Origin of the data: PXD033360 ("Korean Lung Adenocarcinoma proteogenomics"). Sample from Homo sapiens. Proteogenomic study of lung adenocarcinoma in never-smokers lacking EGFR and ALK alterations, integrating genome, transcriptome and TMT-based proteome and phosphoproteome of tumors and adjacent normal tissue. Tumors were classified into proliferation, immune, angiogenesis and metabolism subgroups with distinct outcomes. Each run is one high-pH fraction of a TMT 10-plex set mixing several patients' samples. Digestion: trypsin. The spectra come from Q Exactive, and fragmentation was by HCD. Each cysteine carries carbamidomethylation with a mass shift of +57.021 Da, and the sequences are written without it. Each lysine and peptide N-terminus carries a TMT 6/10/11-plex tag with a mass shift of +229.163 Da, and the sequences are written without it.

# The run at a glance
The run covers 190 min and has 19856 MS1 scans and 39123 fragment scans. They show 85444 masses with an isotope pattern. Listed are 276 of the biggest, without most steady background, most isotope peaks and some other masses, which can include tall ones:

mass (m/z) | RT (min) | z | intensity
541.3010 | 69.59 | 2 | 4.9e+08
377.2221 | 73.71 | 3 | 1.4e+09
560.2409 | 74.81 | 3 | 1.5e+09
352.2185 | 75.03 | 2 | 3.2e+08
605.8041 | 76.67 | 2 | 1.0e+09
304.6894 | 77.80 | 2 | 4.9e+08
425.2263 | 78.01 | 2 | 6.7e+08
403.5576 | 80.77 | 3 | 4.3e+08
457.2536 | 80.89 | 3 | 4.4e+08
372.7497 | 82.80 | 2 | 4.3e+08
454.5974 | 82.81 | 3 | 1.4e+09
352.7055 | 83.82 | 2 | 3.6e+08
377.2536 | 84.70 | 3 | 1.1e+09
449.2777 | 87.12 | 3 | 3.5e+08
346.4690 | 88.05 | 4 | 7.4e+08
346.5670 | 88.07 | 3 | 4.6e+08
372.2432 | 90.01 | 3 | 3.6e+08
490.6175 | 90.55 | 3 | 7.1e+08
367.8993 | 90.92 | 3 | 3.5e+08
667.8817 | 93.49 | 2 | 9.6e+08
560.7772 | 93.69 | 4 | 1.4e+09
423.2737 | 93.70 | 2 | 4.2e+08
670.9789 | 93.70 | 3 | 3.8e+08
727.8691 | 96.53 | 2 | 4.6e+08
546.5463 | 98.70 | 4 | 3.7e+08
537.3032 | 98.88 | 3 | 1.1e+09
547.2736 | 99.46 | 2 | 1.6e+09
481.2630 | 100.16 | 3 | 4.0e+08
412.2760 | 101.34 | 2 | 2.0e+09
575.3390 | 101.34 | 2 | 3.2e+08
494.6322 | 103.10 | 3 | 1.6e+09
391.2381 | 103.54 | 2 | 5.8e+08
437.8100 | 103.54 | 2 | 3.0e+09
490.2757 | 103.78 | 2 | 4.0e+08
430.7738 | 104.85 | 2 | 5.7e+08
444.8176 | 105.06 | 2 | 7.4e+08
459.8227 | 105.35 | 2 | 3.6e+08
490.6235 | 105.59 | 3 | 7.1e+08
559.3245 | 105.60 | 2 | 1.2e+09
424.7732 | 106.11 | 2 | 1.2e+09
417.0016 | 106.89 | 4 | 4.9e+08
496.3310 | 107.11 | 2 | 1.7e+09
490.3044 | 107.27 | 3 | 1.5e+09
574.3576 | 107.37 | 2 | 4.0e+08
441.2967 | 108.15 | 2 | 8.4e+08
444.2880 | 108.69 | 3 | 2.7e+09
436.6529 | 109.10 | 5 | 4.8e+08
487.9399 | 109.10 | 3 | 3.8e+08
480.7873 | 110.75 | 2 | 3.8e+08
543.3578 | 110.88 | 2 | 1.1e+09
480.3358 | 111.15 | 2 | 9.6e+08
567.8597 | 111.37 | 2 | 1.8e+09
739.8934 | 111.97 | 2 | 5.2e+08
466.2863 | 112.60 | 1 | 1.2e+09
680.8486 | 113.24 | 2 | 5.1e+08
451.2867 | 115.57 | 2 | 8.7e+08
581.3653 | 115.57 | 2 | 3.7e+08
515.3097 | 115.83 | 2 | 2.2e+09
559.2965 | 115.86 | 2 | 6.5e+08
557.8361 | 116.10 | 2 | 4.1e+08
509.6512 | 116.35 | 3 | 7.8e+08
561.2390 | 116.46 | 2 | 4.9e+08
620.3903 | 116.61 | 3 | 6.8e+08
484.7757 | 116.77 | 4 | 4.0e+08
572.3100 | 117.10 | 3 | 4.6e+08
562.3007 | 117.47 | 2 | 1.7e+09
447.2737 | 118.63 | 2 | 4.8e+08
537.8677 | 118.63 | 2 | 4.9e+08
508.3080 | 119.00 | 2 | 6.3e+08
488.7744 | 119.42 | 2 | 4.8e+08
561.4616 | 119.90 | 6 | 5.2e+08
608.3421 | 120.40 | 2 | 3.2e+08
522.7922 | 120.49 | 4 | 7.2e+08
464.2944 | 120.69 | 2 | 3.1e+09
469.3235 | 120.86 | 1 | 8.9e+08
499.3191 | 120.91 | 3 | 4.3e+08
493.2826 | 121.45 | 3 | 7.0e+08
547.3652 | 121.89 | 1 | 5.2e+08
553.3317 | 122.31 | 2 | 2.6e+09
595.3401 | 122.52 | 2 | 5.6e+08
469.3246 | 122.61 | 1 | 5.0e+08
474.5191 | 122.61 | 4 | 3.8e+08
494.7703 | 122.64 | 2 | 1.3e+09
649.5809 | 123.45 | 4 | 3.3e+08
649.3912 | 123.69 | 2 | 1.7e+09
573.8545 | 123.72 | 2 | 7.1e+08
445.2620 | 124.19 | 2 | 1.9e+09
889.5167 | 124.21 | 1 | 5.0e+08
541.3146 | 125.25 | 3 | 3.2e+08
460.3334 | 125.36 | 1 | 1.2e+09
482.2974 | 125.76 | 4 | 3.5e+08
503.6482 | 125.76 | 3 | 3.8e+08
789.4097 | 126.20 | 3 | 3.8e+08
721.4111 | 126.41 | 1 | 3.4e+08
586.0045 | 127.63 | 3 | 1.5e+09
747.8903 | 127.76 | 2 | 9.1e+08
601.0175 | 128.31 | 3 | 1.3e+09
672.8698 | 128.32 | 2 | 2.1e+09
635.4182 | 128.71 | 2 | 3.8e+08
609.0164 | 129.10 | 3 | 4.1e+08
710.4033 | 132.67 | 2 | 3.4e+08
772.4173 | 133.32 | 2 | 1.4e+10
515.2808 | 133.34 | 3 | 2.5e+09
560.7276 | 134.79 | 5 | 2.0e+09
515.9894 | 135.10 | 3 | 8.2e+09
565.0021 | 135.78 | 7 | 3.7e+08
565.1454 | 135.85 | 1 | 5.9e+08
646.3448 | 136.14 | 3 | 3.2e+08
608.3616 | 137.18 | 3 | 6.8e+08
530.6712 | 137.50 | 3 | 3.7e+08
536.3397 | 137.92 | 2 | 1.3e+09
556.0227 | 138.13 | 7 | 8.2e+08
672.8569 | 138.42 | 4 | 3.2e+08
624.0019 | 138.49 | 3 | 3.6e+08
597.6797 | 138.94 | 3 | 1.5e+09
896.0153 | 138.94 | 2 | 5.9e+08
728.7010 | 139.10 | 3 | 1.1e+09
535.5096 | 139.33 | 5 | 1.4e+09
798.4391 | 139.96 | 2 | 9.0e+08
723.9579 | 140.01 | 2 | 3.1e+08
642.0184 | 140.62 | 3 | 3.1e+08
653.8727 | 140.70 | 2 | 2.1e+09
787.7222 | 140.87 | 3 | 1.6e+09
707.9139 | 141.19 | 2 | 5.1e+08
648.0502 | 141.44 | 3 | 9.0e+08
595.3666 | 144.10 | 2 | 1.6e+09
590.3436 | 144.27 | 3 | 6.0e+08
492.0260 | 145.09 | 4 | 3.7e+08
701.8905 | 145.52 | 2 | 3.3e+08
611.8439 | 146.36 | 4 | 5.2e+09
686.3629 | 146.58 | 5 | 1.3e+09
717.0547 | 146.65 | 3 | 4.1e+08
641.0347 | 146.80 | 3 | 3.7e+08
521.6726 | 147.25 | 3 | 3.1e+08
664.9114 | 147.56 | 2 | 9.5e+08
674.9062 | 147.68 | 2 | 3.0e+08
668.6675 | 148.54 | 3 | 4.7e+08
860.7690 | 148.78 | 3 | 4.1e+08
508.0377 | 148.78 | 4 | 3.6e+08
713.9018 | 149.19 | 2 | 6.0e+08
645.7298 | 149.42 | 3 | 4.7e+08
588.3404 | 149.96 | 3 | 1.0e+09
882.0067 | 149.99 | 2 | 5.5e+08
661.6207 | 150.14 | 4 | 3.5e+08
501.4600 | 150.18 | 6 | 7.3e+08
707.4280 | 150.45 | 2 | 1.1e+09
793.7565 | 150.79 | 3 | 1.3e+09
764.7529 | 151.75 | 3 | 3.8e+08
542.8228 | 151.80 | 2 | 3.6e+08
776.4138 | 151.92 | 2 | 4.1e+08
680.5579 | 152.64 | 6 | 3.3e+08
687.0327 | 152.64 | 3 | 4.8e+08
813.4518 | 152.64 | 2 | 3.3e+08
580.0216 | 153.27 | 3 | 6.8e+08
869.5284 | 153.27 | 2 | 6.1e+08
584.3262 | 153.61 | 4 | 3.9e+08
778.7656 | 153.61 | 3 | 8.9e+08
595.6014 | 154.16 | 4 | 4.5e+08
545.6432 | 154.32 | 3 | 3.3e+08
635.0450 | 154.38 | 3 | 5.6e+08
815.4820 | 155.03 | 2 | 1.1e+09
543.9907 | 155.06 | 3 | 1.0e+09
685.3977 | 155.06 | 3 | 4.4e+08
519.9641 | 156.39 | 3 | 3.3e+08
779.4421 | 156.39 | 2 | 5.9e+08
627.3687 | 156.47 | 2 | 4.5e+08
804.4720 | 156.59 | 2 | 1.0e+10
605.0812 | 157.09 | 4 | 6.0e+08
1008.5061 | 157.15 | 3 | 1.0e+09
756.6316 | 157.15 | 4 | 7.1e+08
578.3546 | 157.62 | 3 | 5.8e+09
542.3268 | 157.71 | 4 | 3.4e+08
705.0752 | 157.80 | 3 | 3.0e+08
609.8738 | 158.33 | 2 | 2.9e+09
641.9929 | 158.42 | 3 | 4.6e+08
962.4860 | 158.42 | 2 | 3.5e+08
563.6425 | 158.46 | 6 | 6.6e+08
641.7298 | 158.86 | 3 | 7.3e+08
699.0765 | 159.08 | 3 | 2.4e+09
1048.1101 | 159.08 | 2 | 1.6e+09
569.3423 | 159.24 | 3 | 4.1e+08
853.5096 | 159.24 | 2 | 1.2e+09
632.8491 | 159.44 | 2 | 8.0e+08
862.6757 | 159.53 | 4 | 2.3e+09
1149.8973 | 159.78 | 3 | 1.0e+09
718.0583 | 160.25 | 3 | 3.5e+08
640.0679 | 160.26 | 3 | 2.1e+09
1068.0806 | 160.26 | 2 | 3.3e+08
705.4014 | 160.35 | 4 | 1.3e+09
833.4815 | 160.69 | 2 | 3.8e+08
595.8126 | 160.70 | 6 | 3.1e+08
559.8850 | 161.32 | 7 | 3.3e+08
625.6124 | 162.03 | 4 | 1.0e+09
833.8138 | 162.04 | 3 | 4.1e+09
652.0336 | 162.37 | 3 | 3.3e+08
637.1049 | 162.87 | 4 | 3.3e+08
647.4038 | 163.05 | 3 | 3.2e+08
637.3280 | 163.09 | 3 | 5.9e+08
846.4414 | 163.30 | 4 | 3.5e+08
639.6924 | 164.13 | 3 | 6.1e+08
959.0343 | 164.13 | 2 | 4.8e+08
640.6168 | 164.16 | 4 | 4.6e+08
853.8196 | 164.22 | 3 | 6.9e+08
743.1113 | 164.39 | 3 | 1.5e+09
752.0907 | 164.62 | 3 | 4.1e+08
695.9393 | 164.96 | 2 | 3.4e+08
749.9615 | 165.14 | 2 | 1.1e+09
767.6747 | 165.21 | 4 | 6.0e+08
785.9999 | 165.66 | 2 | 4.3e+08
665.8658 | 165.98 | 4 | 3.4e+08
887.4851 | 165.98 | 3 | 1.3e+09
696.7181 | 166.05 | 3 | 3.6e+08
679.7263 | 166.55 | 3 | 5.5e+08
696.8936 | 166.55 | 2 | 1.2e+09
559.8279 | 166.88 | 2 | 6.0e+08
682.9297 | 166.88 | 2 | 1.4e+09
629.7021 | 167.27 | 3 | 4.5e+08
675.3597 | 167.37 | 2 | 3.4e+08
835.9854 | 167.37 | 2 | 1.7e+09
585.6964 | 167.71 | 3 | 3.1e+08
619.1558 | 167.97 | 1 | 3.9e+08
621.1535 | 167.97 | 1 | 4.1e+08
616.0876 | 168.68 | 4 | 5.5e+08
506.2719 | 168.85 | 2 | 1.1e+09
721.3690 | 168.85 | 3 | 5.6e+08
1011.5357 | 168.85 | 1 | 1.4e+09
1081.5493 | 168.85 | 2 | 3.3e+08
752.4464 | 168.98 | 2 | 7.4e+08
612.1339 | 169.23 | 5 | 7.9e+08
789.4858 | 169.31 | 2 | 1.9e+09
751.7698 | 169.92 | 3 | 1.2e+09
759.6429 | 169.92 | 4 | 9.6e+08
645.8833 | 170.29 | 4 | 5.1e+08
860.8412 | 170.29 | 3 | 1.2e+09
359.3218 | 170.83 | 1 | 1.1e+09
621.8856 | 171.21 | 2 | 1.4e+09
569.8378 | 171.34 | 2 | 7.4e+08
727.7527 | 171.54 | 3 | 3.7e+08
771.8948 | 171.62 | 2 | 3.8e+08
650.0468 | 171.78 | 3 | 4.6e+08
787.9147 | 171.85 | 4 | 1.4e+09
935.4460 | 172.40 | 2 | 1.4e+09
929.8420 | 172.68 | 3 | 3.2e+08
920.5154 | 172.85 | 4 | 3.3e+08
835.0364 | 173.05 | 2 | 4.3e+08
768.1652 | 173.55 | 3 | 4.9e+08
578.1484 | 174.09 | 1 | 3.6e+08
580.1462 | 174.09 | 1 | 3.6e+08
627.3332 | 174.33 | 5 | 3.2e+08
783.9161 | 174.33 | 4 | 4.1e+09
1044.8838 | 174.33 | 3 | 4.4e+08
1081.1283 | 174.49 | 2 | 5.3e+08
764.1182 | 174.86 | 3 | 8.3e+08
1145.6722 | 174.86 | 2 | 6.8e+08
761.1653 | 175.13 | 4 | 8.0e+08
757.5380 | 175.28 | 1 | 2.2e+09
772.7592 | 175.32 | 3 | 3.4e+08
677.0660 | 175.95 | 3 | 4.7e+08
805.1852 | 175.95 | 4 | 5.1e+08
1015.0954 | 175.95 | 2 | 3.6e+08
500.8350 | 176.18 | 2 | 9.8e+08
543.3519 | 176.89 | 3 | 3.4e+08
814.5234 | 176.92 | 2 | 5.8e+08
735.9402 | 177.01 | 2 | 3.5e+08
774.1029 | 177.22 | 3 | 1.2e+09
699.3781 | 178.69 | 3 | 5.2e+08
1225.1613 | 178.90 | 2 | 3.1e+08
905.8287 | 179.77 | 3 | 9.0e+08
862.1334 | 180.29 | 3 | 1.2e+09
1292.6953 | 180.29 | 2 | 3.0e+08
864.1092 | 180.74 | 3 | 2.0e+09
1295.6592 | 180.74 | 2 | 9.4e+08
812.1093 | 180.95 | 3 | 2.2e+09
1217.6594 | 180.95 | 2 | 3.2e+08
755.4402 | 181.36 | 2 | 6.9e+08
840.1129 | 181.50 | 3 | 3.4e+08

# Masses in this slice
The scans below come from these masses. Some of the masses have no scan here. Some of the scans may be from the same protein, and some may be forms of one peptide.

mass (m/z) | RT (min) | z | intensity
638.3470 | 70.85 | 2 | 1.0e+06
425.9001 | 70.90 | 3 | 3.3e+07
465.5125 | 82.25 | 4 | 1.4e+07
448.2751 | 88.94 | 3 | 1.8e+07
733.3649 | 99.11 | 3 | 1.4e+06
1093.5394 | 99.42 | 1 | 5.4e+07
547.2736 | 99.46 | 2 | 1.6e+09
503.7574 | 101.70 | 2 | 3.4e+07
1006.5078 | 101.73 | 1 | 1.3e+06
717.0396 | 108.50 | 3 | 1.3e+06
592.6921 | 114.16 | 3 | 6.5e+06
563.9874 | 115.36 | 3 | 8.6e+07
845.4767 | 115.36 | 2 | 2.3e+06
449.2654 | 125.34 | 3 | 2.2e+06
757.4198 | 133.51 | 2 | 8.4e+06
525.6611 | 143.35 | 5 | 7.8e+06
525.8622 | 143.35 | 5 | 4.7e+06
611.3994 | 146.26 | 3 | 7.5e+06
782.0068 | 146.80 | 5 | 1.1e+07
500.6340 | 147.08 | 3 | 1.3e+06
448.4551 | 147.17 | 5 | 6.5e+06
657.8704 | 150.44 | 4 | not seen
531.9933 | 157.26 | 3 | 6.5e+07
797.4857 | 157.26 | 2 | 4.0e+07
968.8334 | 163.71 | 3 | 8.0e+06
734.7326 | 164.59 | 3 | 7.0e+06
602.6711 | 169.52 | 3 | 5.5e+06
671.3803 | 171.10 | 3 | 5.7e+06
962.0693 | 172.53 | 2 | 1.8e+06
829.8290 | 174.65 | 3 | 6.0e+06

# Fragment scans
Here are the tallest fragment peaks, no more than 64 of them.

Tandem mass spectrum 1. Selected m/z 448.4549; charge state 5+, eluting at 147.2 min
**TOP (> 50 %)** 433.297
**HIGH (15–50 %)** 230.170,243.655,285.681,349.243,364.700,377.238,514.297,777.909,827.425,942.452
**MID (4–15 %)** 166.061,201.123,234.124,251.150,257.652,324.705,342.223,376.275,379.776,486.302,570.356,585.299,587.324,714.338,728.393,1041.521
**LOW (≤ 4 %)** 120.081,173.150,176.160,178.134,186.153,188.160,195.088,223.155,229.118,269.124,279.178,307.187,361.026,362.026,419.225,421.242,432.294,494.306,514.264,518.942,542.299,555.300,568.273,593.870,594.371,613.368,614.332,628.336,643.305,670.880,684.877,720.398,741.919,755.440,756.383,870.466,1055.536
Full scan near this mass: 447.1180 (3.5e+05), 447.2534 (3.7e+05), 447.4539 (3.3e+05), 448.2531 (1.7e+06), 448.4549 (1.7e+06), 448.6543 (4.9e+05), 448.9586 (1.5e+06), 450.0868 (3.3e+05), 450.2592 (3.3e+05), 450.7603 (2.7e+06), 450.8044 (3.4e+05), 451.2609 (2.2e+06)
Ion assignments:
F immonium	120.081
int. HG	195.088
int. DL-CO	201.123
int. LH-CO	223.155
int. DL	229.118
tag ion	230.170
int. LH	251.150
b2^2	257.652
y3^2	285.681
b3^2	307.187
y4^2	342.223
a1	349.243
b4^2	364.700
y1	376.275
b1	377.238
b8^3	419.225
b5^2	421.242
y2	433.297
a2	486.302
int. DLER	514.264
b2	514.297
b11^3	518.942
y12^3	542.299
b7-NH3^2	555.300
y3	570.356
b3	613.368
b8^2	628.336
b9^2	684.877
b10^2	720.398
b4	728.393
b11^2	777.909
Matches:
- FHVDLERELADLHGK as its M+1 isotope (secure, 99%)
Protein: 5-aminolevulinate synthase, non-specific, mitochondrial (ALAS1, P13196)

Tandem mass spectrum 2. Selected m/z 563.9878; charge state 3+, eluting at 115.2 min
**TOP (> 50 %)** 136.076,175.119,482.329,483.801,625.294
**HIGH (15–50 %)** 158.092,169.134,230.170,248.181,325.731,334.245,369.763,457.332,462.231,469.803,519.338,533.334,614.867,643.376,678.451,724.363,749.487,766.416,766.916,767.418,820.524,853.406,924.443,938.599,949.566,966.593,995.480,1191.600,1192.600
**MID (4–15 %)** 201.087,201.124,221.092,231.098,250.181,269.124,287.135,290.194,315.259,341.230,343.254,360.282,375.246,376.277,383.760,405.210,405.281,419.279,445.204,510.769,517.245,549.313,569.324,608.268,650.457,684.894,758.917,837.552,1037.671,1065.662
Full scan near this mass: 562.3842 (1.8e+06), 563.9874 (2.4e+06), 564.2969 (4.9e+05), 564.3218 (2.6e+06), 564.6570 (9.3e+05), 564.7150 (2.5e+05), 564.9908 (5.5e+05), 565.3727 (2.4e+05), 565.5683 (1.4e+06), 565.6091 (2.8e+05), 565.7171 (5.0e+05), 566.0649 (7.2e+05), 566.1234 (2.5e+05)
Ion assignments:
Y immonium	136.076
y1-NH3	158.092
y1	175.119
int. AE	201.087
int. YG	221.092
tag ion	230.170
int. TE	231.098
b2^2	250.181
y2-NH3	287.135
b3-NH3^2	290.194
a1	315.259
b1	343.254
b5-NH3^2	375.246
b5^2	383.760
y3	405.210
b6^2	419.279
y4-NH3	445.204
y4	462.231
b2-NH3	482.329
b7^2	483.801
b8^2	533.334
y5-NH3	608.268
b9^2	614.867
y5	625.294
b10^2	643.376
b4-NH3	678.451
b11-H2O^2	684.894
y6	724.363
b5-NH3	749.487
b6-NH3	820.524
b6	837.552
y7	853.406
y8	924.443
a7	938.599
b7-NH3	949.566
b7	966.593
y9	995.480
a8	1037.671
b8	1065.662
y11	1191.600
y11+i	1192.600
Matches:
- LRPVAAEVYGTER (secure, 99%)
Protein: Lactotransferrin (LTF, P02788)

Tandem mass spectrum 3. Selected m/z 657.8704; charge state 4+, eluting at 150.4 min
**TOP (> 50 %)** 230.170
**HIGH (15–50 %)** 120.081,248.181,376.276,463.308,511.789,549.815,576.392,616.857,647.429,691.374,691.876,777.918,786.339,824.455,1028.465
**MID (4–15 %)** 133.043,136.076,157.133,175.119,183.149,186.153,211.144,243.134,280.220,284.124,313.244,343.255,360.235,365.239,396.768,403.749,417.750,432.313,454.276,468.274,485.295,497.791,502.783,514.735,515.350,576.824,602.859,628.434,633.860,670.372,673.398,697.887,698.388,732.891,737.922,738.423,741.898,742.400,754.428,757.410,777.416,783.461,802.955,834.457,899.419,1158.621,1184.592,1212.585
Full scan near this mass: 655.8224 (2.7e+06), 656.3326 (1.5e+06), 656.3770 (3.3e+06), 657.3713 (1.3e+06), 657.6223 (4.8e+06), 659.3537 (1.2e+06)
Ion assignments:
F immonium	120.081
C(cam) immonium	133.043
tag ion	230.170
y1	376.276
y4^2	396.768
b3^2	417.750
b4^2	468.274
b5-H2O^2	502.783
b5^2	511.789
y2-NH3	515.350
y7^2	576.824
b7^2	616.857
y3-NH3	628.434
b8^2	673.398
y9^2	697.887
y9^2+i	698.388
b9^2	737.922
b9^2+i	738.423
y10^2	754.428
y11^2	802.955
Matches:
- KCSTSPLLEACEFLRK as its M+2 isotope (secure, 99%)
Protein: Lactotransferrin (LTF, P02788)

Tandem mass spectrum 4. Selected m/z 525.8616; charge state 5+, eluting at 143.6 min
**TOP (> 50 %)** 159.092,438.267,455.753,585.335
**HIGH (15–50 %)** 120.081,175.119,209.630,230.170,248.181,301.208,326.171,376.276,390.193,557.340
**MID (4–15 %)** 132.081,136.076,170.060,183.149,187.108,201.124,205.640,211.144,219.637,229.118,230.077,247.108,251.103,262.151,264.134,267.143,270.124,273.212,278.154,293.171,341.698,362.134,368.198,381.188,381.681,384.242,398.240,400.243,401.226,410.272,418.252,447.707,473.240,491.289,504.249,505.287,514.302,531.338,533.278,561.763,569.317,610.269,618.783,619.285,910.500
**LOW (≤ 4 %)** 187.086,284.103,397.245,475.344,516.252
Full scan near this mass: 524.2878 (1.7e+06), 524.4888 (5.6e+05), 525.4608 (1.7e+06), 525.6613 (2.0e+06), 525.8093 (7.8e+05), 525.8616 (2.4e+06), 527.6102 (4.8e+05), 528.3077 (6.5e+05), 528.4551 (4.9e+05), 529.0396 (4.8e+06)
Ion assignments:
F immonium	120.081
Y immonium	136.076
W immonium	159.092
y1	175.119
int. PL-CO	183.149
int. LD-CO	201.124
y3^2	209.630
int. PL	211.144
b2^2	219.637
int. LD	229.118
int. ND	230.077
tag ion	230.170
y4^2	267.143
a1	273.212
b3^2	293.171
b1	301.208
int. PLD	326.171
b4^2	341.698
b5^2	398.240
y3-H2O	400.243
y3-NH3	401.226
a2	410.272
y3	418.252
b2	438.267
b6^2	455.753
int. FPLD	473.240
b7^2	505.287
y4-NH3	516.252
y4	533.278
a3	557.340
b8^2	569.317
b3	585.335
y14^3	610.269
b6	910.500
Matches:
- AHFPLDVQWNDLDYM(ox)DSRR as its M+2 isotope (favoured, 80%)
- AHFPLDVQW(ox)NDLDYMDSRR as its M+2 isotope (outside chance, 10%)
These differ only in where the modification sits.
Protein: Lysosomal alpha-glucosidase (GAA, P10253)

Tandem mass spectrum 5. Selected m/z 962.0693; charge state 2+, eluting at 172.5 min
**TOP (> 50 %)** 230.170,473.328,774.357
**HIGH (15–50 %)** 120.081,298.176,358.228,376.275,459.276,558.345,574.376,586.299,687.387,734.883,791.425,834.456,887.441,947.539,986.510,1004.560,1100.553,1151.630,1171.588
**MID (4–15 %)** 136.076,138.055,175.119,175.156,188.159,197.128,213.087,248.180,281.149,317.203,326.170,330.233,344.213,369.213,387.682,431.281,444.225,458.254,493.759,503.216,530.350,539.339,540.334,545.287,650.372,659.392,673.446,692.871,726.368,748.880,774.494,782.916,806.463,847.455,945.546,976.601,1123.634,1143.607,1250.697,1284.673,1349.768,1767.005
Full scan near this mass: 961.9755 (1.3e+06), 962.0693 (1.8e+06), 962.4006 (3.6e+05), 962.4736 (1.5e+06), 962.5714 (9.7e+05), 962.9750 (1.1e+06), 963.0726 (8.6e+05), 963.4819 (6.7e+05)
Ion assignments:
F immonium	120.081
tag ion	230.170
int. VTP	298.176
a1	330.233
b1	358.228
y1	376.275
a2	431.281
b2	459.276
y2	473.328
a3	530.350
b3-H2O	540.334
b3	558.345
y3	574.376
a4	659.392
y4	673.446
b4	687.387
a5	806.463
b5	834.456
b6	947.539
y7	976.601
b7	1004.560
a8	1123.634
b8	1151.630
b9	1250.697
b10	1349.768
Matches:
- QTVEFLGFVVTPK (secure, 99%)
Protein: Retrotransposon-like protein 1 (RTL1, A6NKG5)

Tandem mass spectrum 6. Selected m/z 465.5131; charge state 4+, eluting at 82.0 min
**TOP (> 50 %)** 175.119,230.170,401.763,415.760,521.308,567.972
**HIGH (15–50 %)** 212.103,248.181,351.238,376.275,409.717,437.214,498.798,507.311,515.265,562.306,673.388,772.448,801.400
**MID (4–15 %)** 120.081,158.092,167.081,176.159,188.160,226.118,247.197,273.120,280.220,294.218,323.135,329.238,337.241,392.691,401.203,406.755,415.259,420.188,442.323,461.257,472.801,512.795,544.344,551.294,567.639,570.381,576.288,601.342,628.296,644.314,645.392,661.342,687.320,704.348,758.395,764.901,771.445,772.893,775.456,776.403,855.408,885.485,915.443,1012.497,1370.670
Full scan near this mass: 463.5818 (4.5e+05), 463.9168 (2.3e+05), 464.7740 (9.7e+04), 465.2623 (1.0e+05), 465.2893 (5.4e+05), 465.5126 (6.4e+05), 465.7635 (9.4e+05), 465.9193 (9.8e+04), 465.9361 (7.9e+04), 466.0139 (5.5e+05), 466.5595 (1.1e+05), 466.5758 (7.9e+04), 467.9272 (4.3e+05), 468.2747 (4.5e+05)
Ion assignments:
F immonium	120.081
y1-NH3	158.092
y1	175.119
int. PN	212.103
int. PQ	226.118
tag ion	230.170
y2-NH3	273.120
b1^2	294.218
b2^2	351.238
y6-NH3^2	401.203
b3-H2O^2	406.755
y6^2	409.717
b3^2	415.760
y3-NH3	420.188
y3	437.214
precursor-NH3^4	461.257
b5-NH3^2	512.795
y8^2	515.265
b5^2	521.308
b10^3	562.306
y4-NH3	576.288
y10-NH3^2	628.296
int. PQRFD	644.314
y5-NH3	704.348
y6-NH3	801.400
y7-NH3	915.443
y8-NH3	1012.497
Matches:
- KNEPNPQRFDR (secure, 99%)
Protein: Beta-1,4-galactosyltransferase 1 (B4GALT1, P15291)

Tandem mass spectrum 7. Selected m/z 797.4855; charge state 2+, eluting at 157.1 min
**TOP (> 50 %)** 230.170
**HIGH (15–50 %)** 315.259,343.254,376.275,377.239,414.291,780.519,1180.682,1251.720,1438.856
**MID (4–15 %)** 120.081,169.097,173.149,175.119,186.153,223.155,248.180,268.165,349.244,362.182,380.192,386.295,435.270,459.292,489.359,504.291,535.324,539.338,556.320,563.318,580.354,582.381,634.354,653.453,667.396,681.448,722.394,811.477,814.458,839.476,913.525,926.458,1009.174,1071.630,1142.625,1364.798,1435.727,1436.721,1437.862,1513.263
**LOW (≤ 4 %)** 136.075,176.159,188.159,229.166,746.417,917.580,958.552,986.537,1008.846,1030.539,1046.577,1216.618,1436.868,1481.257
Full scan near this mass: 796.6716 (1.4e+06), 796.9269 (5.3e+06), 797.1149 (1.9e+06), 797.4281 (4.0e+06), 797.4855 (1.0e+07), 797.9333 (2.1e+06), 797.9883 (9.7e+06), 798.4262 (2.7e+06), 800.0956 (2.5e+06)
Ion assignments:
F immonium	120.081
int. AP	169.097
y1	175.119
tag ion	230.170
int. PAV	268.165
a1	315.259
b1	343.254
int. HIE-H2O	362.182
int. HIE	380.192
a2	386.295
b2	414.291
y3	435.270
b7^2	459.292
int. PAVVH	504.291
b9^2	580.354
b4	582.381
a5	653.453
b5	681.448
b6	780.519
y6	814.458
y7	913.525
b7	917.580
y10	1180.682
y11	1251.720
Matches:
- IAPAVVHIELFR (secure, 99%)
Protein: Serine protease HTRA1 (HTRA1, Q92743)

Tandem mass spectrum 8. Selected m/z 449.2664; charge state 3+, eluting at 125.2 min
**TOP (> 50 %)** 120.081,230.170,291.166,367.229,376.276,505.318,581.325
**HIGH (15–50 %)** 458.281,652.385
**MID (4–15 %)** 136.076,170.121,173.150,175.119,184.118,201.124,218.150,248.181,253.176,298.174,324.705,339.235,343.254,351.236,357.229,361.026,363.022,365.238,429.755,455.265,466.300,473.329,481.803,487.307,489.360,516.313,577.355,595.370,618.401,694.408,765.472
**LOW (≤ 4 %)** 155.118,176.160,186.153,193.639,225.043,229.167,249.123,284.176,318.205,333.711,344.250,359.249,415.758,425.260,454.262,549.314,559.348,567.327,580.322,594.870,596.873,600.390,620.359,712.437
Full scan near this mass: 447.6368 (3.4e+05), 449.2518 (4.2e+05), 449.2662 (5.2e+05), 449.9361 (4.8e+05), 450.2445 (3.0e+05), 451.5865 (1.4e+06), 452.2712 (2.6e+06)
Ion assignments:
F immonium	120.081
b1^2	184.118
tag ion	230.170
b3^2	291.166
a1	339.235
y1-NH3	359.249
b1	367.229
y1	376.276
b2	466.300
y2-H2O	487.307
y2	505.318
b3	581.325
y3	652.385
b4	694.408
y4	765.472
Matches:
- HVDIFEK (secure, 99%)
Protein: Sentrin-specific protease 6 (SENP6, Q9GZR1)

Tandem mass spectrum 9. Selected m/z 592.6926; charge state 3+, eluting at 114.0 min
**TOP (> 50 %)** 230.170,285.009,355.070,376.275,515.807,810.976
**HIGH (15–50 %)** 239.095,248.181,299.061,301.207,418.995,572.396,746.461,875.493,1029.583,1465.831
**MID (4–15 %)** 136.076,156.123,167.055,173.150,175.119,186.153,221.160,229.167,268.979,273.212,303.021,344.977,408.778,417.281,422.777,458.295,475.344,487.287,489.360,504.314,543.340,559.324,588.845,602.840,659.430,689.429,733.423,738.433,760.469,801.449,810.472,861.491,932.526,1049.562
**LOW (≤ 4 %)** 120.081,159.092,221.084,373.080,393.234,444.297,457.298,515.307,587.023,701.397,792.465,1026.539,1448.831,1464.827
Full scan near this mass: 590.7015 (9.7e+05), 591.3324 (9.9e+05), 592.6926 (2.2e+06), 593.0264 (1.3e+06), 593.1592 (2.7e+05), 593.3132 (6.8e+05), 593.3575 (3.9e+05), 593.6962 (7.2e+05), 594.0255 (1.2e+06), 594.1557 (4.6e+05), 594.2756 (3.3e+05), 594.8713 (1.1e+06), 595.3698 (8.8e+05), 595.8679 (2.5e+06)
Ion assignments:
W immonium	159.092
tag ion	230.170
a1	273.212
b1	301.207
y1	376.275
b3^2	422.777
b4^2	458.295
y2	475.344
b2	487.287
b5^2	515.807
b6^2	559.324
y3	572.396
precursor-NH3^3	587.023
b7^2	602.840
y4	659.430
y9^2	738.433
y5	746.461
y6	861.491
y7	932.526
Matches:
- AWKADSSPVK (secure, 99%)
Protein: Immunoglobulin lambda constant 2 (IGLC2, P0DOY2) (or a close relative)

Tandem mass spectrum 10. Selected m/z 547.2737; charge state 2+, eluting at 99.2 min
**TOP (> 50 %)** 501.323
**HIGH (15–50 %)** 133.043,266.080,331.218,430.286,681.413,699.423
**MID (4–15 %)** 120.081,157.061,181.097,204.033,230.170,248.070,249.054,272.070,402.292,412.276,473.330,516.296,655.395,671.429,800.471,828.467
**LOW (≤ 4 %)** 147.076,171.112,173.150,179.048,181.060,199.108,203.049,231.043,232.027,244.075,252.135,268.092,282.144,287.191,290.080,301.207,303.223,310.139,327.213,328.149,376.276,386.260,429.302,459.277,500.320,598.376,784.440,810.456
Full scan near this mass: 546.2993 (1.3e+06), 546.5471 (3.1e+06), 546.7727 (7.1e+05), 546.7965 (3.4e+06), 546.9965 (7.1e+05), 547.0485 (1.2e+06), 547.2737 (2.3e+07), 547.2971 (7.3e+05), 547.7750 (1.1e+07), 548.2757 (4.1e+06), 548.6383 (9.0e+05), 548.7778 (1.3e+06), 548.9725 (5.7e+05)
Ion assignments:
C(cam) immonium	133.043
int. VA	171.112
int. PT-H2O	181.097
int. PT	199.108
tag ion	230.170
y2-H2O	248.070
y2	266.080
int. EC-H2O	272.070
int. EC	290.080
a1	303.223
int. PTE-H2O	310.139
int. PTE	328.149
b1	331.218
a2	402.292
b2-H2O	412.276
b2	430.286
a3	473.330
b3	501.323
b4	598.376
a5	671.429
b5-H2O	681.413
b5	699.423
a6	800.471
b6-H2O	810.456
b6	828.467
Matches:
- TVAPTECS (secure, 99%)
Protein: Immunoglobulin lambda constant 2 (IGLC2, P0DOY2) (or a close relative)

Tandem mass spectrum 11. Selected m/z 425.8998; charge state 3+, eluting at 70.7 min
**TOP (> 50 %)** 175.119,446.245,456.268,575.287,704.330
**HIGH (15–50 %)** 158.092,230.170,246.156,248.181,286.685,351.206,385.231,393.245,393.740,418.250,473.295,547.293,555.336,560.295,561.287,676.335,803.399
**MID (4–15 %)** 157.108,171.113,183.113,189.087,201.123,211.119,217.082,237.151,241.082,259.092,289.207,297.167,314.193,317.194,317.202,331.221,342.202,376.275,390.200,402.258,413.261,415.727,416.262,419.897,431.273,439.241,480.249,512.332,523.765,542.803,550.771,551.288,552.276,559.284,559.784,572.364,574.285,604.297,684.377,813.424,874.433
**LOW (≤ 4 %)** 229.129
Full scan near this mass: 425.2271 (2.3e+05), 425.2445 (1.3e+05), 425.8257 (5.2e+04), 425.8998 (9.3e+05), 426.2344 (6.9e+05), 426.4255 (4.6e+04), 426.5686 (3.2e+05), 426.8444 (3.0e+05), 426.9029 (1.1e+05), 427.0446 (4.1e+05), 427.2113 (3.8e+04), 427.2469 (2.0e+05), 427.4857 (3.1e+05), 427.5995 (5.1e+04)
Ion assignments:
y1-H2O	157.108
y1-NH3	158.092
int. VA	171.113
y1	175.119
tag ion	230.170
y4^2	237.151
int. EE-H2O	241.082
int. EE	259.092
y5^2	286.685
a1	289.207
y2-NH3	314.193
b1	317.202
y2	331.221
y6-H2O^2	342.202
y6^2	351.206
y3-NH3	385.231
y3	402.258
y7^2	415.727
a2	418.250
precursor-H2O^3	419.897
b2	446.245
y4-NH3	456.268
y4	473.295
y8^2	480.249
a3	547.293
b8^2	551.288
y5-NH3	555.336
y5	572.364
b3	575.287
a4	676.335
y6-NH3	684.377
b4	704.330
b5	803.399
y7-NH3	813.424
b6	874.433
Matches:
- SEEEVAARR (secure, 99%)
Protein: Lactotransferrin (LTF, P02788)

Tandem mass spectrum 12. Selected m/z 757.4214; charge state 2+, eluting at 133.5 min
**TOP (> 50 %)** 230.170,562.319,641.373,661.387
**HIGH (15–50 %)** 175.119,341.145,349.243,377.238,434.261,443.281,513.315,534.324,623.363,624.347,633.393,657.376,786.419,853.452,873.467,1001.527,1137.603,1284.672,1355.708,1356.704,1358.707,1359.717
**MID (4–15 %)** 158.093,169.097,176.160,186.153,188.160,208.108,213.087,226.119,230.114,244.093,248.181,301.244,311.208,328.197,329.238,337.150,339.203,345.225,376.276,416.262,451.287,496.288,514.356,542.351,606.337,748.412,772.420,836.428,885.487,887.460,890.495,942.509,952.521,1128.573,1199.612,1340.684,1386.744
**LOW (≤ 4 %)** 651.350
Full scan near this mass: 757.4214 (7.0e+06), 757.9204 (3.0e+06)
Ion assignments:
y1-NH3	158.093
int. PA	169.097
y1	175.119
int. PD	213.087
int. QP	226.119
tag ion	230.170
int. DQ	244.093
y3-NH3	328.197
int. PAGL	339.203
int. PDQ	341.145
y3	345.225
a1	349.243
b1	377.238
y4	416.262
b2	434.261
y5-NH3	496.288
y5	513.315
a3	534.324
b3	562.319
y6-NH3	624.347
a4	633.393
y6	641.373
b4	661.387
precursor-H2O^2	748.412
y8-NH3	836.428
y8	853.452
b6	873.467
y9	952.521
b7	1001.527
y11	1137.603
Matches:
- FGQVPDQPAGLR (secure, 99%)
Protein: Guanine nucleotide-exchange factor SEC12 (PREB, Q9HCU5)

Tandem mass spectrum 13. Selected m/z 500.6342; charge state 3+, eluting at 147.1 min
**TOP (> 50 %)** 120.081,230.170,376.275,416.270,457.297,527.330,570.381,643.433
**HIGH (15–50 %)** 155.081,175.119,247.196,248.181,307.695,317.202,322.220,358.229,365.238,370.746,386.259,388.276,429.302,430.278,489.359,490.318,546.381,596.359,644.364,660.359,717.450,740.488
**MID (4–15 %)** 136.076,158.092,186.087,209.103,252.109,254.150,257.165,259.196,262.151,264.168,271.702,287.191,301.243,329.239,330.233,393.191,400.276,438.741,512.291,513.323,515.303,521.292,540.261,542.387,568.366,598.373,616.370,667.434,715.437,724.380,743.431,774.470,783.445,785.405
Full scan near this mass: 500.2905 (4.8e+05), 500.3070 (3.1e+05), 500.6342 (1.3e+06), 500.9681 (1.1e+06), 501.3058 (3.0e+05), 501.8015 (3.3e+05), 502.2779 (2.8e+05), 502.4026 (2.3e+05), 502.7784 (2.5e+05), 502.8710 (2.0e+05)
Ion assignments:
F immonium	120.081
y1-NH3	158.092
y1	175.119
tag ion	230.170
int. PGV	254.150
a1	259.196
y5^2	264.168
b1	287.191
a2	330.233
b2	358.229
a3	429.302
y4	430.278
b3	457.297
y5	527.330
a4	542.387
b4	570.381
b5	717.450
b6	774.470
y8	783.445
Matches:
- GAVLFGQAPGVVR (secure, 99%)
Protein: Heat shock 70 kDa protein 12B (HSPA12B, Q96MM6)

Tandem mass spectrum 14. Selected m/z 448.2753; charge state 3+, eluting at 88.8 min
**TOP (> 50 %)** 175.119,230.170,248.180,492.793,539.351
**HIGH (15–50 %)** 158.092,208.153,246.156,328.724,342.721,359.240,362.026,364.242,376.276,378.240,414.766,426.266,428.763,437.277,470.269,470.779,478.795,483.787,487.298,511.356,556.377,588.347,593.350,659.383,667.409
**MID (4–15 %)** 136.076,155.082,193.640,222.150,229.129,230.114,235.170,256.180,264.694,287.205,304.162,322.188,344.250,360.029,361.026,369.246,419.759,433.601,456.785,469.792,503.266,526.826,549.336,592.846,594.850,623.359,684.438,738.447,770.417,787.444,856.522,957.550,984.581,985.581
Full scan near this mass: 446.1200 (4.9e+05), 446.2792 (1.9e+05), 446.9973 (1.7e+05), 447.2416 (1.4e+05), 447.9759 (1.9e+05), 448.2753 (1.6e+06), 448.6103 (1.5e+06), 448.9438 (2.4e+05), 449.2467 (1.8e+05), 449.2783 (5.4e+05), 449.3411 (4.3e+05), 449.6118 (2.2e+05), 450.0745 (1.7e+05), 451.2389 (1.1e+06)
Ion assignments:
y1-NH3	158.092
y1	175.119
b1^2	193.640
b2^2	222.150
y2-NH3	229.129
int. TQ	230.114
tag ion	230.170
y2	246.156
b4^2	342.721
y3	359.240
b5^2	378.240
b6-H2O^2	419.759
b2-NH3	426.266
b6^2	428.763
y4-NH3	470.269
b7-H2O^2	483.787
y4	487.298
b7^2	492.793
b3-NH3	539.351
b8^2	549.336
b3	556.377
y5	588.347
y6	659.383
b4-NH3	667.409
b4	684.438
b5-NH3	738.447
y7-NH3	770.417
y7	787.444
b6	856.522
y9	957.550
b7	984.581
b7+i	985.581
Matches:
- RGLQATQLAR (secure, 99%)
Protein: Thiosulfate:glutathione sulfurtransferase (TSTD1, Q8NFU3)

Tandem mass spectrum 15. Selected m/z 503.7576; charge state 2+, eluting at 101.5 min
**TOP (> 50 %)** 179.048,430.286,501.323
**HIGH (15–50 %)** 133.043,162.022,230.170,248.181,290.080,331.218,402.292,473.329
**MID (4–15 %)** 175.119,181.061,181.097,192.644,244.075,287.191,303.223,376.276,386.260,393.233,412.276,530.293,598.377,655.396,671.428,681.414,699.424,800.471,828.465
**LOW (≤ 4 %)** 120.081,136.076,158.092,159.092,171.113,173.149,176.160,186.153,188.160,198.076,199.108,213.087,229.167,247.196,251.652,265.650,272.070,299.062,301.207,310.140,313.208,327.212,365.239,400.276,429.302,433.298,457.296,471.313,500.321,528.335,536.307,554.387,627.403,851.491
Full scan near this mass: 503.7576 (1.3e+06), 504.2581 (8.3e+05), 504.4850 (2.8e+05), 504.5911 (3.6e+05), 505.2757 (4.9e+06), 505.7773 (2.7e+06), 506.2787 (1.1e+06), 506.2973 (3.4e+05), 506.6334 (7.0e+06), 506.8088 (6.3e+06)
Against scan 10, this peptide measures about 87.03 Da lighter. The peaks in common include that scan's b1, b2, b3, b4, b5 and b6. Moved by the same mass: scan 10's y2 to 179.048 (y1 here).
Ion assignments:
C(cam) immonium	133.043
int. VA	171.113
y1	179.048
int. PT-H2O	181.097
int. PT	199.108
tag ion	230.170
y2-H2O	290.080
a1	303.223
b1	331.218
a2	402.292
b2-H2O	412.276
b2	430.286
a3	473.329
b3	501.323
b4	598.377
a5	671.428
b5-H2O	681.414
b5	699.424
a6	800.471
b6	828.465
Matches:
- TVAPTEC (secure, 98%)
Protein: Immunoglobulin lambda constant 2 (IGLC2, P0DOY2) (or a close relative)

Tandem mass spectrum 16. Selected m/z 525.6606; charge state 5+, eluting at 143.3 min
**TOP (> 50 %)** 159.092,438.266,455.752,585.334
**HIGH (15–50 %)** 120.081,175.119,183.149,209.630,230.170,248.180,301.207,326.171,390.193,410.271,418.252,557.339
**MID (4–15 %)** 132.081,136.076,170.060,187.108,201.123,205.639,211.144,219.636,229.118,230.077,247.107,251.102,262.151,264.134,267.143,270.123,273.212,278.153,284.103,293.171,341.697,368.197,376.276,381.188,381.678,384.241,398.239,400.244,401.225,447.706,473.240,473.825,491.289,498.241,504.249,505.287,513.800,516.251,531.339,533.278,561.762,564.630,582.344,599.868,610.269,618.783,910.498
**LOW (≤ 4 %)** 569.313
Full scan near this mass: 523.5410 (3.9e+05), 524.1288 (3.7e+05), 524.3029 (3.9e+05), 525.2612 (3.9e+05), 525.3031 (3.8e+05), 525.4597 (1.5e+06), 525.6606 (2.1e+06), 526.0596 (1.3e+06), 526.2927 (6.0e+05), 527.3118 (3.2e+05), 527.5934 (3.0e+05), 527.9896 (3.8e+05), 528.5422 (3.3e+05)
Ion assignments:
F immonium	120.081
Y immonium	136.076
W immonium	159.092
y1	175.119
int. PL-CO	183.149
int. LD-CO	201.123
y3^2	209.630
int. PL	211.144
b2^2	219.636
int. LD	229.118
int. ND	230.077
tag ion	230.170
y4^2	267.143
a1	273.212
b3^2	293.171
b1	301.207
int. PLD	326.171
b4^2	341.697
b5^2	398.239
y3-H2O	400.244
y3-NH3	401.225
a2	410.271
y3	418.252
b2	438.266
b6^2	455.752
int. FPLD	473.240
b7^2	505.287
y4-NH3	516.251
y4	533.278
a3	557.339
b8^2	569.313
b3	585.334
y14^3	610.269
b6	910.498
Matches:
- AHFPLDVQWNDLDYM(ox)DSRR as its M+1 isotope (favoured, 80%)
- AHFPLDVQW(ox)NDLDYMDSRR as its M+1 isotope (outside chance, 10%)
These differ only in where the modification sits.
Protein: Lysosomal alpha-glucosidase (GAA, P10253)

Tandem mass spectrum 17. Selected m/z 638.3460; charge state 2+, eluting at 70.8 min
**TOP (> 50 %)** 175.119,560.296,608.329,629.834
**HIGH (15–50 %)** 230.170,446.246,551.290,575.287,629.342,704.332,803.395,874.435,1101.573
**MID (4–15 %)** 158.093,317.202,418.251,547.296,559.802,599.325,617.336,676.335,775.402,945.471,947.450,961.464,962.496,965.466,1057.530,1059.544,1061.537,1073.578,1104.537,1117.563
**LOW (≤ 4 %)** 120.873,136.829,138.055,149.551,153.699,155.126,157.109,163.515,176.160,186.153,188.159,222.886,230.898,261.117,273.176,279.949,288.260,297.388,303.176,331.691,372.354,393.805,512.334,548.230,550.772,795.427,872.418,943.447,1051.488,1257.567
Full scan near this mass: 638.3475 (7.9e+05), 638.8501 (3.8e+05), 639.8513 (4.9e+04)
Same neutral mass as scan 11, in a different charge state and at about the same time. Recurring here: that scan's b1, b2, b3, b4, b5, b6, b8^2 and y1.
Ion assignments:
y1-H2O	157.109
y1-NH3	158.093
y1	175.119
tag ion	230.170
b1	317.202
a2	418.251
b2	446.246
a3	547.296
b8^2	551.290
b3	575.287
precursor-H2O^2	629.342
precursor-NH3^2	629.834
a4	676.335
b4	704.332
a5	775.402
b5	803.395
b6	874.435
b7	945.471
a8	1073.578
b8	1101.573
Matches:
- SEEEVAARR (secure, 99%)
Protein: Lactotransferrin (LTF, P02788)

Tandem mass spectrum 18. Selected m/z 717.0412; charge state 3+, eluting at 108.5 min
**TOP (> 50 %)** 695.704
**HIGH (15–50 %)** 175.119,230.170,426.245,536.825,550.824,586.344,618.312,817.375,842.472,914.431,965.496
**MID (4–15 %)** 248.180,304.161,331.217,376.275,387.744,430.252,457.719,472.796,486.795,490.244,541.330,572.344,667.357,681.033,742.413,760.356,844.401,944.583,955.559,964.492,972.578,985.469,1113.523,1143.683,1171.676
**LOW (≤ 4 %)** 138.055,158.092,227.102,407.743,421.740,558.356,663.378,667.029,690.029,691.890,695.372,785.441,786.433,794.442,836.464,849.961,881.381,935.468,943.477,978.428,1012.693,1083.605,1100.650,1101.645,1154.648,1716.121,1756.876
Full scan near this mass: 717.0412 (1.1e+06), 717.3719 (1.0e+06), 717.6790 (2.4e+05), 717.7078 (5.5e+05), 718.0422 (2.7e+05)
Ion assignments:
y1-NH3	158.092
y1	175.119
tag ion	230.170
y2	304.161
b1	331.217
b6-NH3^2	421.740
b6^2	430.252
b7^2	486.795
b3-NH3	541.330
b8^2	550.824
b3	558.356
b9^2	586.344
b11^2	663.378
b12^2	691.890
precursor-CH4SO^3	695.704
b13^2	742.413
y7-CH4SO	760.356
y8-CH4SO	817.375
b6-NH3	842.472
b15^2	849.961
y8	881.381
y9-CH4SO	914.431
a7	944.583
b7-NH3	955.559
b7	972.578
y9	978.428
y10-CH4SO	985.469
b8-NH3	1083.605
b8	1100.650
b8+i	1101.645
y11-CH4SO	1113.523
a9	1143.683
b9-NH3	1154.648
b9	1171.676
Matches:
- TARPFGIQAPGGTSQM(ox)ER (secure, 99%)
Protein: Isoform 2 of Synaptopodin (SYNPO, Q8N3V7-2) (or a close relative)

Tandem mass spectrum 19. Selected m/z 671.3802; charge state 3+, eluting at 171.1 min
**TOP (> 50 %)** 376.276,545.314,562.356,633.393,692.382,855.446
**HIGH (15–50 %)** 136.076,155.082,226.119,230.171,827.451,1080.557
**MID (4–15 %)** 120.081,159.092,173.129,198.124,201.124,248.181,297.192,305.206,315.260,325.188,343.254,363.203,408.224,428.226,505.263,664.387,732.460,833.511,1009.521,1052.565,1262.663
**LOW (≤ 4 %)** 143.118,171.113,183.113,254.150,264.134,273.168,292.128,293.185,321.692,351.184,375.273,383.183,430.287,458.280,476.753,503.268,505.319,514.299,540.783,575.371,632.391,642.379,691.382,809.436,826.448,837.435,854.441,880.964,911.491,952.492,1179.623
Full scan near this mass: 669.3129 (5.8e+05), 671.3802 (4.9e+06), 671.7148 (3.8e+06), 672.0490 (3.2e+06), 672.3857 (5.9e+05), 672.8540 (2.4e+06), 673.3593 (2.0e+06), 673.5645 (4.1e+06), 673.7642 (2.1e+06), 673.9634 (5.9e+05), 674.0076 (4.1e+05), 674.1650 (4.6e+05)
Ion assignments:
F immonium	120.081
Y immonium	136.076
int. AV-CO	143.118
int. PG	155.082
W immonium	159.092
int. AV	171.113
int. VT-CO	173.129
int. VT-H2O	183.113
int. VT	201.124
int. PGA	226.119
tag ion	230.171
y2-NH3^2	273.168
a1	315.260
int. PGAV	325.188
b1	343.254
y1	376.276
b2	430.287
y6-NH3^2	458.280
b3	545.314
y2	562.356
y3	633.393
a4	664.387
b4	692.382
y4	732.460
a5	827.451
y5	833.511
b5-H2O	837.435
b5	855.446
b6	952.492
b7	1009.521
a8	1052.565
b8	1080.557
b9	1179.623
b10-H2O	1262.663
Matches:
- ISDFYPGAVTVAWK (secure, 99%)
Protein: Immunoglobulin lambda constant 2 (IGLC2, P0DOY2) (or a close relative)

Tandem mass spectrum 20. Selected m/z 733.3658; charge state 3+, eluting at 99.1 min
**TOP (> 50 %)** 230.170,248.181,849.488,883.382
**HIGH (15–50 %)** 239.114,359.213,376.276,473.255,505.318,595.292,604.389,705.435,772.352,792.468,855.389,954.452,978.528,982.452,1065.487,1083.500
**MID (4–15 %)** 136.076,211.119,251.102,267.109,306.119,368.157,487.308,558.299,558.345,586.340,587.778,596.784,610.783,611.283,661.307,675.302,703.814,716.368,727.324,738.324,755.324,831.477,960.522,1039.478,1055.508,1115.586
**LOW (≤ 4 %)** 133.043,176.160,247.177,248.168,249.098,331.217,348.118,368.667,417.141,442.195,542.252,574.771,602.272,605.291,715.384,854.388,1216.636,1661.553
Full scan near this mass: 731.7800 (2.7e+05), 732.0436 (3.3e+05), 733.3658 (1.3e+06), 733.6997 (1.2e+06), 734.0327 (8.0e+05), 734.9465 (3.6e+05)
Ion assignments:
C(cam) immonium	133.043
Y immonium	136.076
int. TH-CO	211.119
tag ion	230.170
int. TH	239.114
int. HE-H2O	249.098
int. YS	251.102
int. HE	267.109
int. THE	368.157
y1	376.276
y2-H2O	487.308
y2	505.318
y8^2	558.299
b3	595.292
b8-NH3^2	602.272
y3	604.389
b8^2	610.783
b8^2+i	611.283
b9^2	675.302
b10^2	703.814
y4	705.435
a4	727.324
b11-H2O^2	738.324
b4	755.324
y5	792.468
y6-H2O	831.477
y6	849.488
a5	855.389
b5	883.382
a6	954.452
y7-H2O	960.522
y7	978.528
b6	982.452
a7	1055.508
b7-H2O	1065.487
b7	1083.500
y8	1115.586
y9	1216.636
Matches:
- S(fo)YSCQVTHEGSTVEK (uncertain, 45%)
- SYS(fo)CQVTHEGSTVEK (uncertain, 45%)
These differ only in where the modification sits.
Protein: Immunoglobulin lambda constant 2 (IGLC2, P0DOY2) (or a close relative)

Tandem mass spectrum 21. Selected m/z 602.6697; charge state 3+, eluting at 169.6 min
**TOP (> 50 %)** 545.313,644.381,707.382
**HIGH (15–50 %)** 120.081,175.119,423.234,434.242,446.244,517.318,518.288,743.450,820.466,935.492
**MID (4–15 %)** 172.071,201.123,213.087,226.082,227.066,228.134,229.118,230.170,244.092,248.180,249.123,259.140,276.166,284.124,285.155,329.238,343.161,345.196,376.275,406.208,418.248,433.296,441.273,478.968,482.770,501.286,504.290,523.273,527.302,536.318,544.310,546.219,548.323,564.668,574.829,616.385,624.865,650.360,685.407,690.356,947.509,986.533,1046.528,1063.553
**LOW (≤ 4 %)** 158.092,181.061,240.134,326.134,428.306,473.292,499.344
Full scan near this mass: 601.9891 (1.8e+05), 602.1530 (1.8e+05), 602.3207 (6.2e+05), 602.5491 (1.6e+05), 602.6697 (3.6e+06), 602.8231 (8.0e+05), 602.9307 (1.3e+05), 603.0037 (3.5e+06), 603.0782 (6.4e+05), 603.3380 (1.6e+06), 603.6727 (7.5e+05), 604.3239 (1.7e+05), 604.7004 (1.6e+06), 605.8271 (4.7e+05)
Ion assignments:
F immonium	120.081
y1-NH3	158.092
int. GN	172.071
y1	175.119
int. TV	201.123
int. VQ	228.134
int. DL	229.118
tag ion	230.170
int. QD	244.092
int. FT	249.123
y2-NH3	259.140
y2	276.166
int. LGN	285.155
int. VQD	343.161
b1	345.196
y3-NH3	406.208
a2	418.248
y3	423.234
b2	446.244
a3	517.318
y9-H2O^2	523.273
b3-H2O	527.302
y4	536.318
b3	545.313
a4	616.385
b4	644.381
y5	650.360
y6-NH3	690.356
y6	707.382
b5	743.450
y7	820.466
y8	935.492
b7	986.533
y9-NH3	1046.528
y9	1063.553
Matches:
- DTVVVQDLGNIFTR (secure, 99%)
Protein: Lysosomal protective protein (CTSA, P10619)

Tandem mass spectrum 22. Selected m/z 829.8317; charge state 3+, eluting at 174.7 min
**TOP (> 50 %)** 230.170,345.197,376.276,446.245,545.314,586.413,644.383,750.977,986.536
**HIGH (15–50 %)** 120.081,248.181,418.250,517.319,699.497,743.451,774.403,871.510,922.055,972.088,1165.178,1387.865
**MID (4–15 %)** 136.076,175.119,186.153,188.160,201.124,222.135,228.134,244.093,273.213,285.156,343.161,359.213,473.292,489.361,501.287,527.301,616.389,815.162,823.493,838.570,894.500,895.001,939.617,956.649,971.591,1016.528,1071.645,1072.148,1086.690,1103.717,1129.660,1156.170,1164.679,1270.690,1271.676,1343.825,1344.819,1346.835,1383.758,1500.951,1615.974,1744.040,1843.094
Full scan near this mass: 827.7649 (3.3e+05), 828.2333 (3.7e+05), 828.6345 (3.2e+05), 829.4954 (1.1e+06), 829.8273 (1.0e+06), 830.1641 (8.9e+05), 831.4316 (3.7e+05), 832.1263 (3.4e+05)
Ion assignments:
F immonium	120.081
int. TV	201.124
int. VQ	228.134
tag ion	230.170
int. QD	244.093
int. LGN	285.156
int. VQD	343.161
b1	345.197
y1	376.276
a2	418.250
b2	446.245
y2	489.361
a3	517.319
b3-H2O	527.301
b3	545.314
y3	586.413
a4	616.389
b4	644.383
y4	699.497
b5	743.451
y11^2	750.977
precursor-H2O^3	823.493
y5-NH3	838.570
b6	871.510
b14^2	894.500
b14^2+i	895.001
y14^2	922.055
y6-NH3	939.617
y6	956.649
y15^2	971.591
y15^2+i	972.088
b7	986.536
y17^2	1071.645
y17^2+i	1072.148
y7-NH3	1086.690
y7	1103.717
b10	1270.690
b11	1383.758
y10	1387.865
y11	1500.951
y12	1615.974
y13	1744.040
y14	1843.094
Matches:
- DTVVVQDLGNIFTRLPLK as its M+1 isotope (secure, 99%)
Protein: Lysosomal protective protein (CTSA, P10619)

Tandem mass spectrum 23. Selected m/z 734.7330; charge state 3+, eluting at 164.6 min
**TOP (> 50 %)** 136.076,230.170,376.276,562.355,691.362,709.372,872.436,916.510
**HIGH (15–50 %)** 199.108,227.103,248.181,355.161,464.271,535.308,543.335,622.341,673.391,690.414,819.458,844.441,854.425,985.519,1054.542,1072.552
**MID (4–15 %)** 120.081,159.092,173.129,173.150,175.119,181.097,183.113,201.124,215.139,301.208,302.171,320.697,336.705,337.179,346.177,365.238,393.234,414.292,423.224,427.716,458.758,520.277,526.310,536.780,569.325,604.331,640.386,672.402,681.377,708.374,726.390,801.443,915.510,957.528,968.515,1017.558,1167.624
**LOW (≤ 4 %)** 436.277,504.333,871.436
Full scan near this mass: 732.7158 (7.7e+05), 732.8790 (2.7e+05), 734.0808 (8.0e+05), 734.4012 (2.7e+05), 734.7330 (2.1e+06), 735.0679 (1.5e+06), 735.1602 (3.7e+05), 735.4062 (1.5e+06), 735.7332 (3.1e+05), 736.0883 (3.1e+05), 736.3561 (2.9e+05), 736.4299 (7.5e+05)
Ion assignments:
Y immonium	136.076
W immonium	159.092
int. LS-CO	173.129
int. TP-H2O	181.097
int. LS-H2O	183.113
int. TP	199.108
int. LS	201.124
int. LT	215.139
int. PE	227.103
tag ion	230.170
int. SLT	302.171
int. PEQ	355.161
a1	365.238
y1	376.276
b1	393.234
a2	436.277
y5^2	458.758
b2	464.271
b3	535.308
y2	562.355
b4-H2O	604.331
b4	622.341
y3-H2O	672.402
y3-NH3	673.391
a5	681.377
y3	690.414
b5-H2O	691.362
b5	709.372
y4-H2O	801.443
y4	819.458
a6	844.441
b6-H2O	854.425
b6	872.436
y5	916.510
a7	957.528
b7	985.519
y6	1017.558
b8-H2O	1054.542
b8	1072.552
b9-H2O	1167.624
Matches:
- YAASSYLSLTPEQWK (secure, 99%)
Protein: Immunoglobulin lambda constant 2 (IGLC2, P0DOY2) (or a close relative)

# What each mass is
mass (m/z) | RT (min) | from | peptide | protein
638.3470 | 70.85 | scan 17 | SEEEVAARR | LTF
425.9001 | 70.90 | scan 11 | SEEEVAARR | LTF
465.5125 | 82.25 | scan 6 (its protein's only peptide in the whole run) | KNEPNPQRFDR | B4GALT1 (rests on one peptide)
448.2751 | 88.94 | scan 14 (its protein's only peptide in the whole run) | RGLQATQLAR | TSTD1 (rests on one peptide)
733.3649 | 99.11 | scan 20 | S(fo)YSCQVTHEGSTVEK (site uncertain) | IGLC2 (or a close relative)
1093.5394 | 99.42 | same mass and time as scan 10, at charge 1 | TVAPTECS | IGLC2 (or a close relative)
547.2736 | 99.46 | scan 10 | TVAPTECS | IGLC2 (or a close relative)
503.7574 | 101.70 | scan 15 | TVAPTEC | IGLC2 (or a close relative)
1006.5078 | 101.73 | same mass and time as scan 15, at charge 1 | TVAPTEC | IGLC2 (or a close relative)
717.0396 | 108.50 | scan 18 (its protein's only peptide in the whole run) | TARPFGIQAPGGTSQM(ox)ER | SYNPO (or a close relative) (rests on one peptide)
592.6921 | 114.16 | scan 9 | AWKADSSPVK | IGLC2 (or a close relative)
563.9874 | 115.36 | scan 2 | LRPVAAEVYGTER | LTF
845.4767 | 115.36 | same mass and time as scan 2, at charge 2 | LRPVAAEVYGTER | LTF
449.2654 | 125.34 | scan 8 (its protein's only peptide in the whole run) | HVDIFEK | SENP6 (rests on one peptide)
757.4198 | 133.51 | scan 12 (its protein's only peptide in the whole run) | FGQVPDQPAGLR | PREB (rests on one peptide)
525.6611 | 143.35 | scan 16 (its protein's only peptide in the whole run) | AHFPLDVQWNDLDYM(ox)DSRR as its M+1 isotope (site uncertain) | GAA (rests on one peptide)
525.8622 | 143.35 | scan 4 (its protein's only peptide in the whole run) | AHFPLDVQWNDLDYM(ox)DSRR as its M+2 isotope (site uncertain) | GAA (rests on one peptide)
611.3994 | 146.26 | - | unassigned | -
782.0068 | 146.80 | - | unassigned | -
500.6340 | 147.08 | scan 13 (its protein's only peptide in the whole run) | GAVLFGQAPGVVR | HSPA12B (rests on one peptide)
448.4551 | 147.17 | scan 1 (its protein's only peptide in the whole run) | FHVDLERELADLHGK as its M+1 isotope | ALAS1 (rests on one peptide)
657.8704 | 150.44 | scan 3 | KCSTSPLLEACEFLRK as its M+2 isotope | LTF
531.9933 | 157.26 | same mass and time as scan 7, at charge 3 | IAPAVVHIELFR | HTRA1
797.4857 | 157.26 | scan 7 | IAPAVVHIELFR | HTRA1
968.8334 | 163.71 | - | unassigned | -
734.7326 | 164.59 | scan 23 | YAASSYLSLTPEQWK | IGLC2 (or a close relative)
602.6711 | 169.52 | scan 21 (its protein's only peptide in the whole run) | DTVVVQDLGNIFTR | CTSA (rests on one peptide)
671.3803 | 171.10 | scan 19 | ISDFYPGAVTVAWK | IGLC2 (or a close relative)
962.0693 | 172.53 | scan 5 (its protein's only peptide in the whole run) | QTVEFLGFVVTPK | RTL1 (rests on one peptide)
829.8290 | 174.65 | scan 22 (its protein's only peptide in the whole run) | DTVVVQDLGNIFTRLPLK as its M+1 isotope | CTSA (rests on one peptide)

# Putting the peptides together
- Scans 2, 3, 11 and 17: 3 peptides of Lactotransferrin (LTF, P02788). These scans cover residues 93-105, 353-361 and 695-710 of its 710 residues.
- Scans 9, 10, 15, 19, 20 and 23: 6 peptides of Immunoglobulin lambda constant 2 (IGLC2, P0DOY2). These scans cover residues 30-50, 66-80 and 84-106 of its 106 residues. Each could also come from a close relative.
- Scans 21 and 22: 2 peptides of Lysosomal protective protein (CTSA, P10619). These scans cover residues 294-311 of its 480 residues.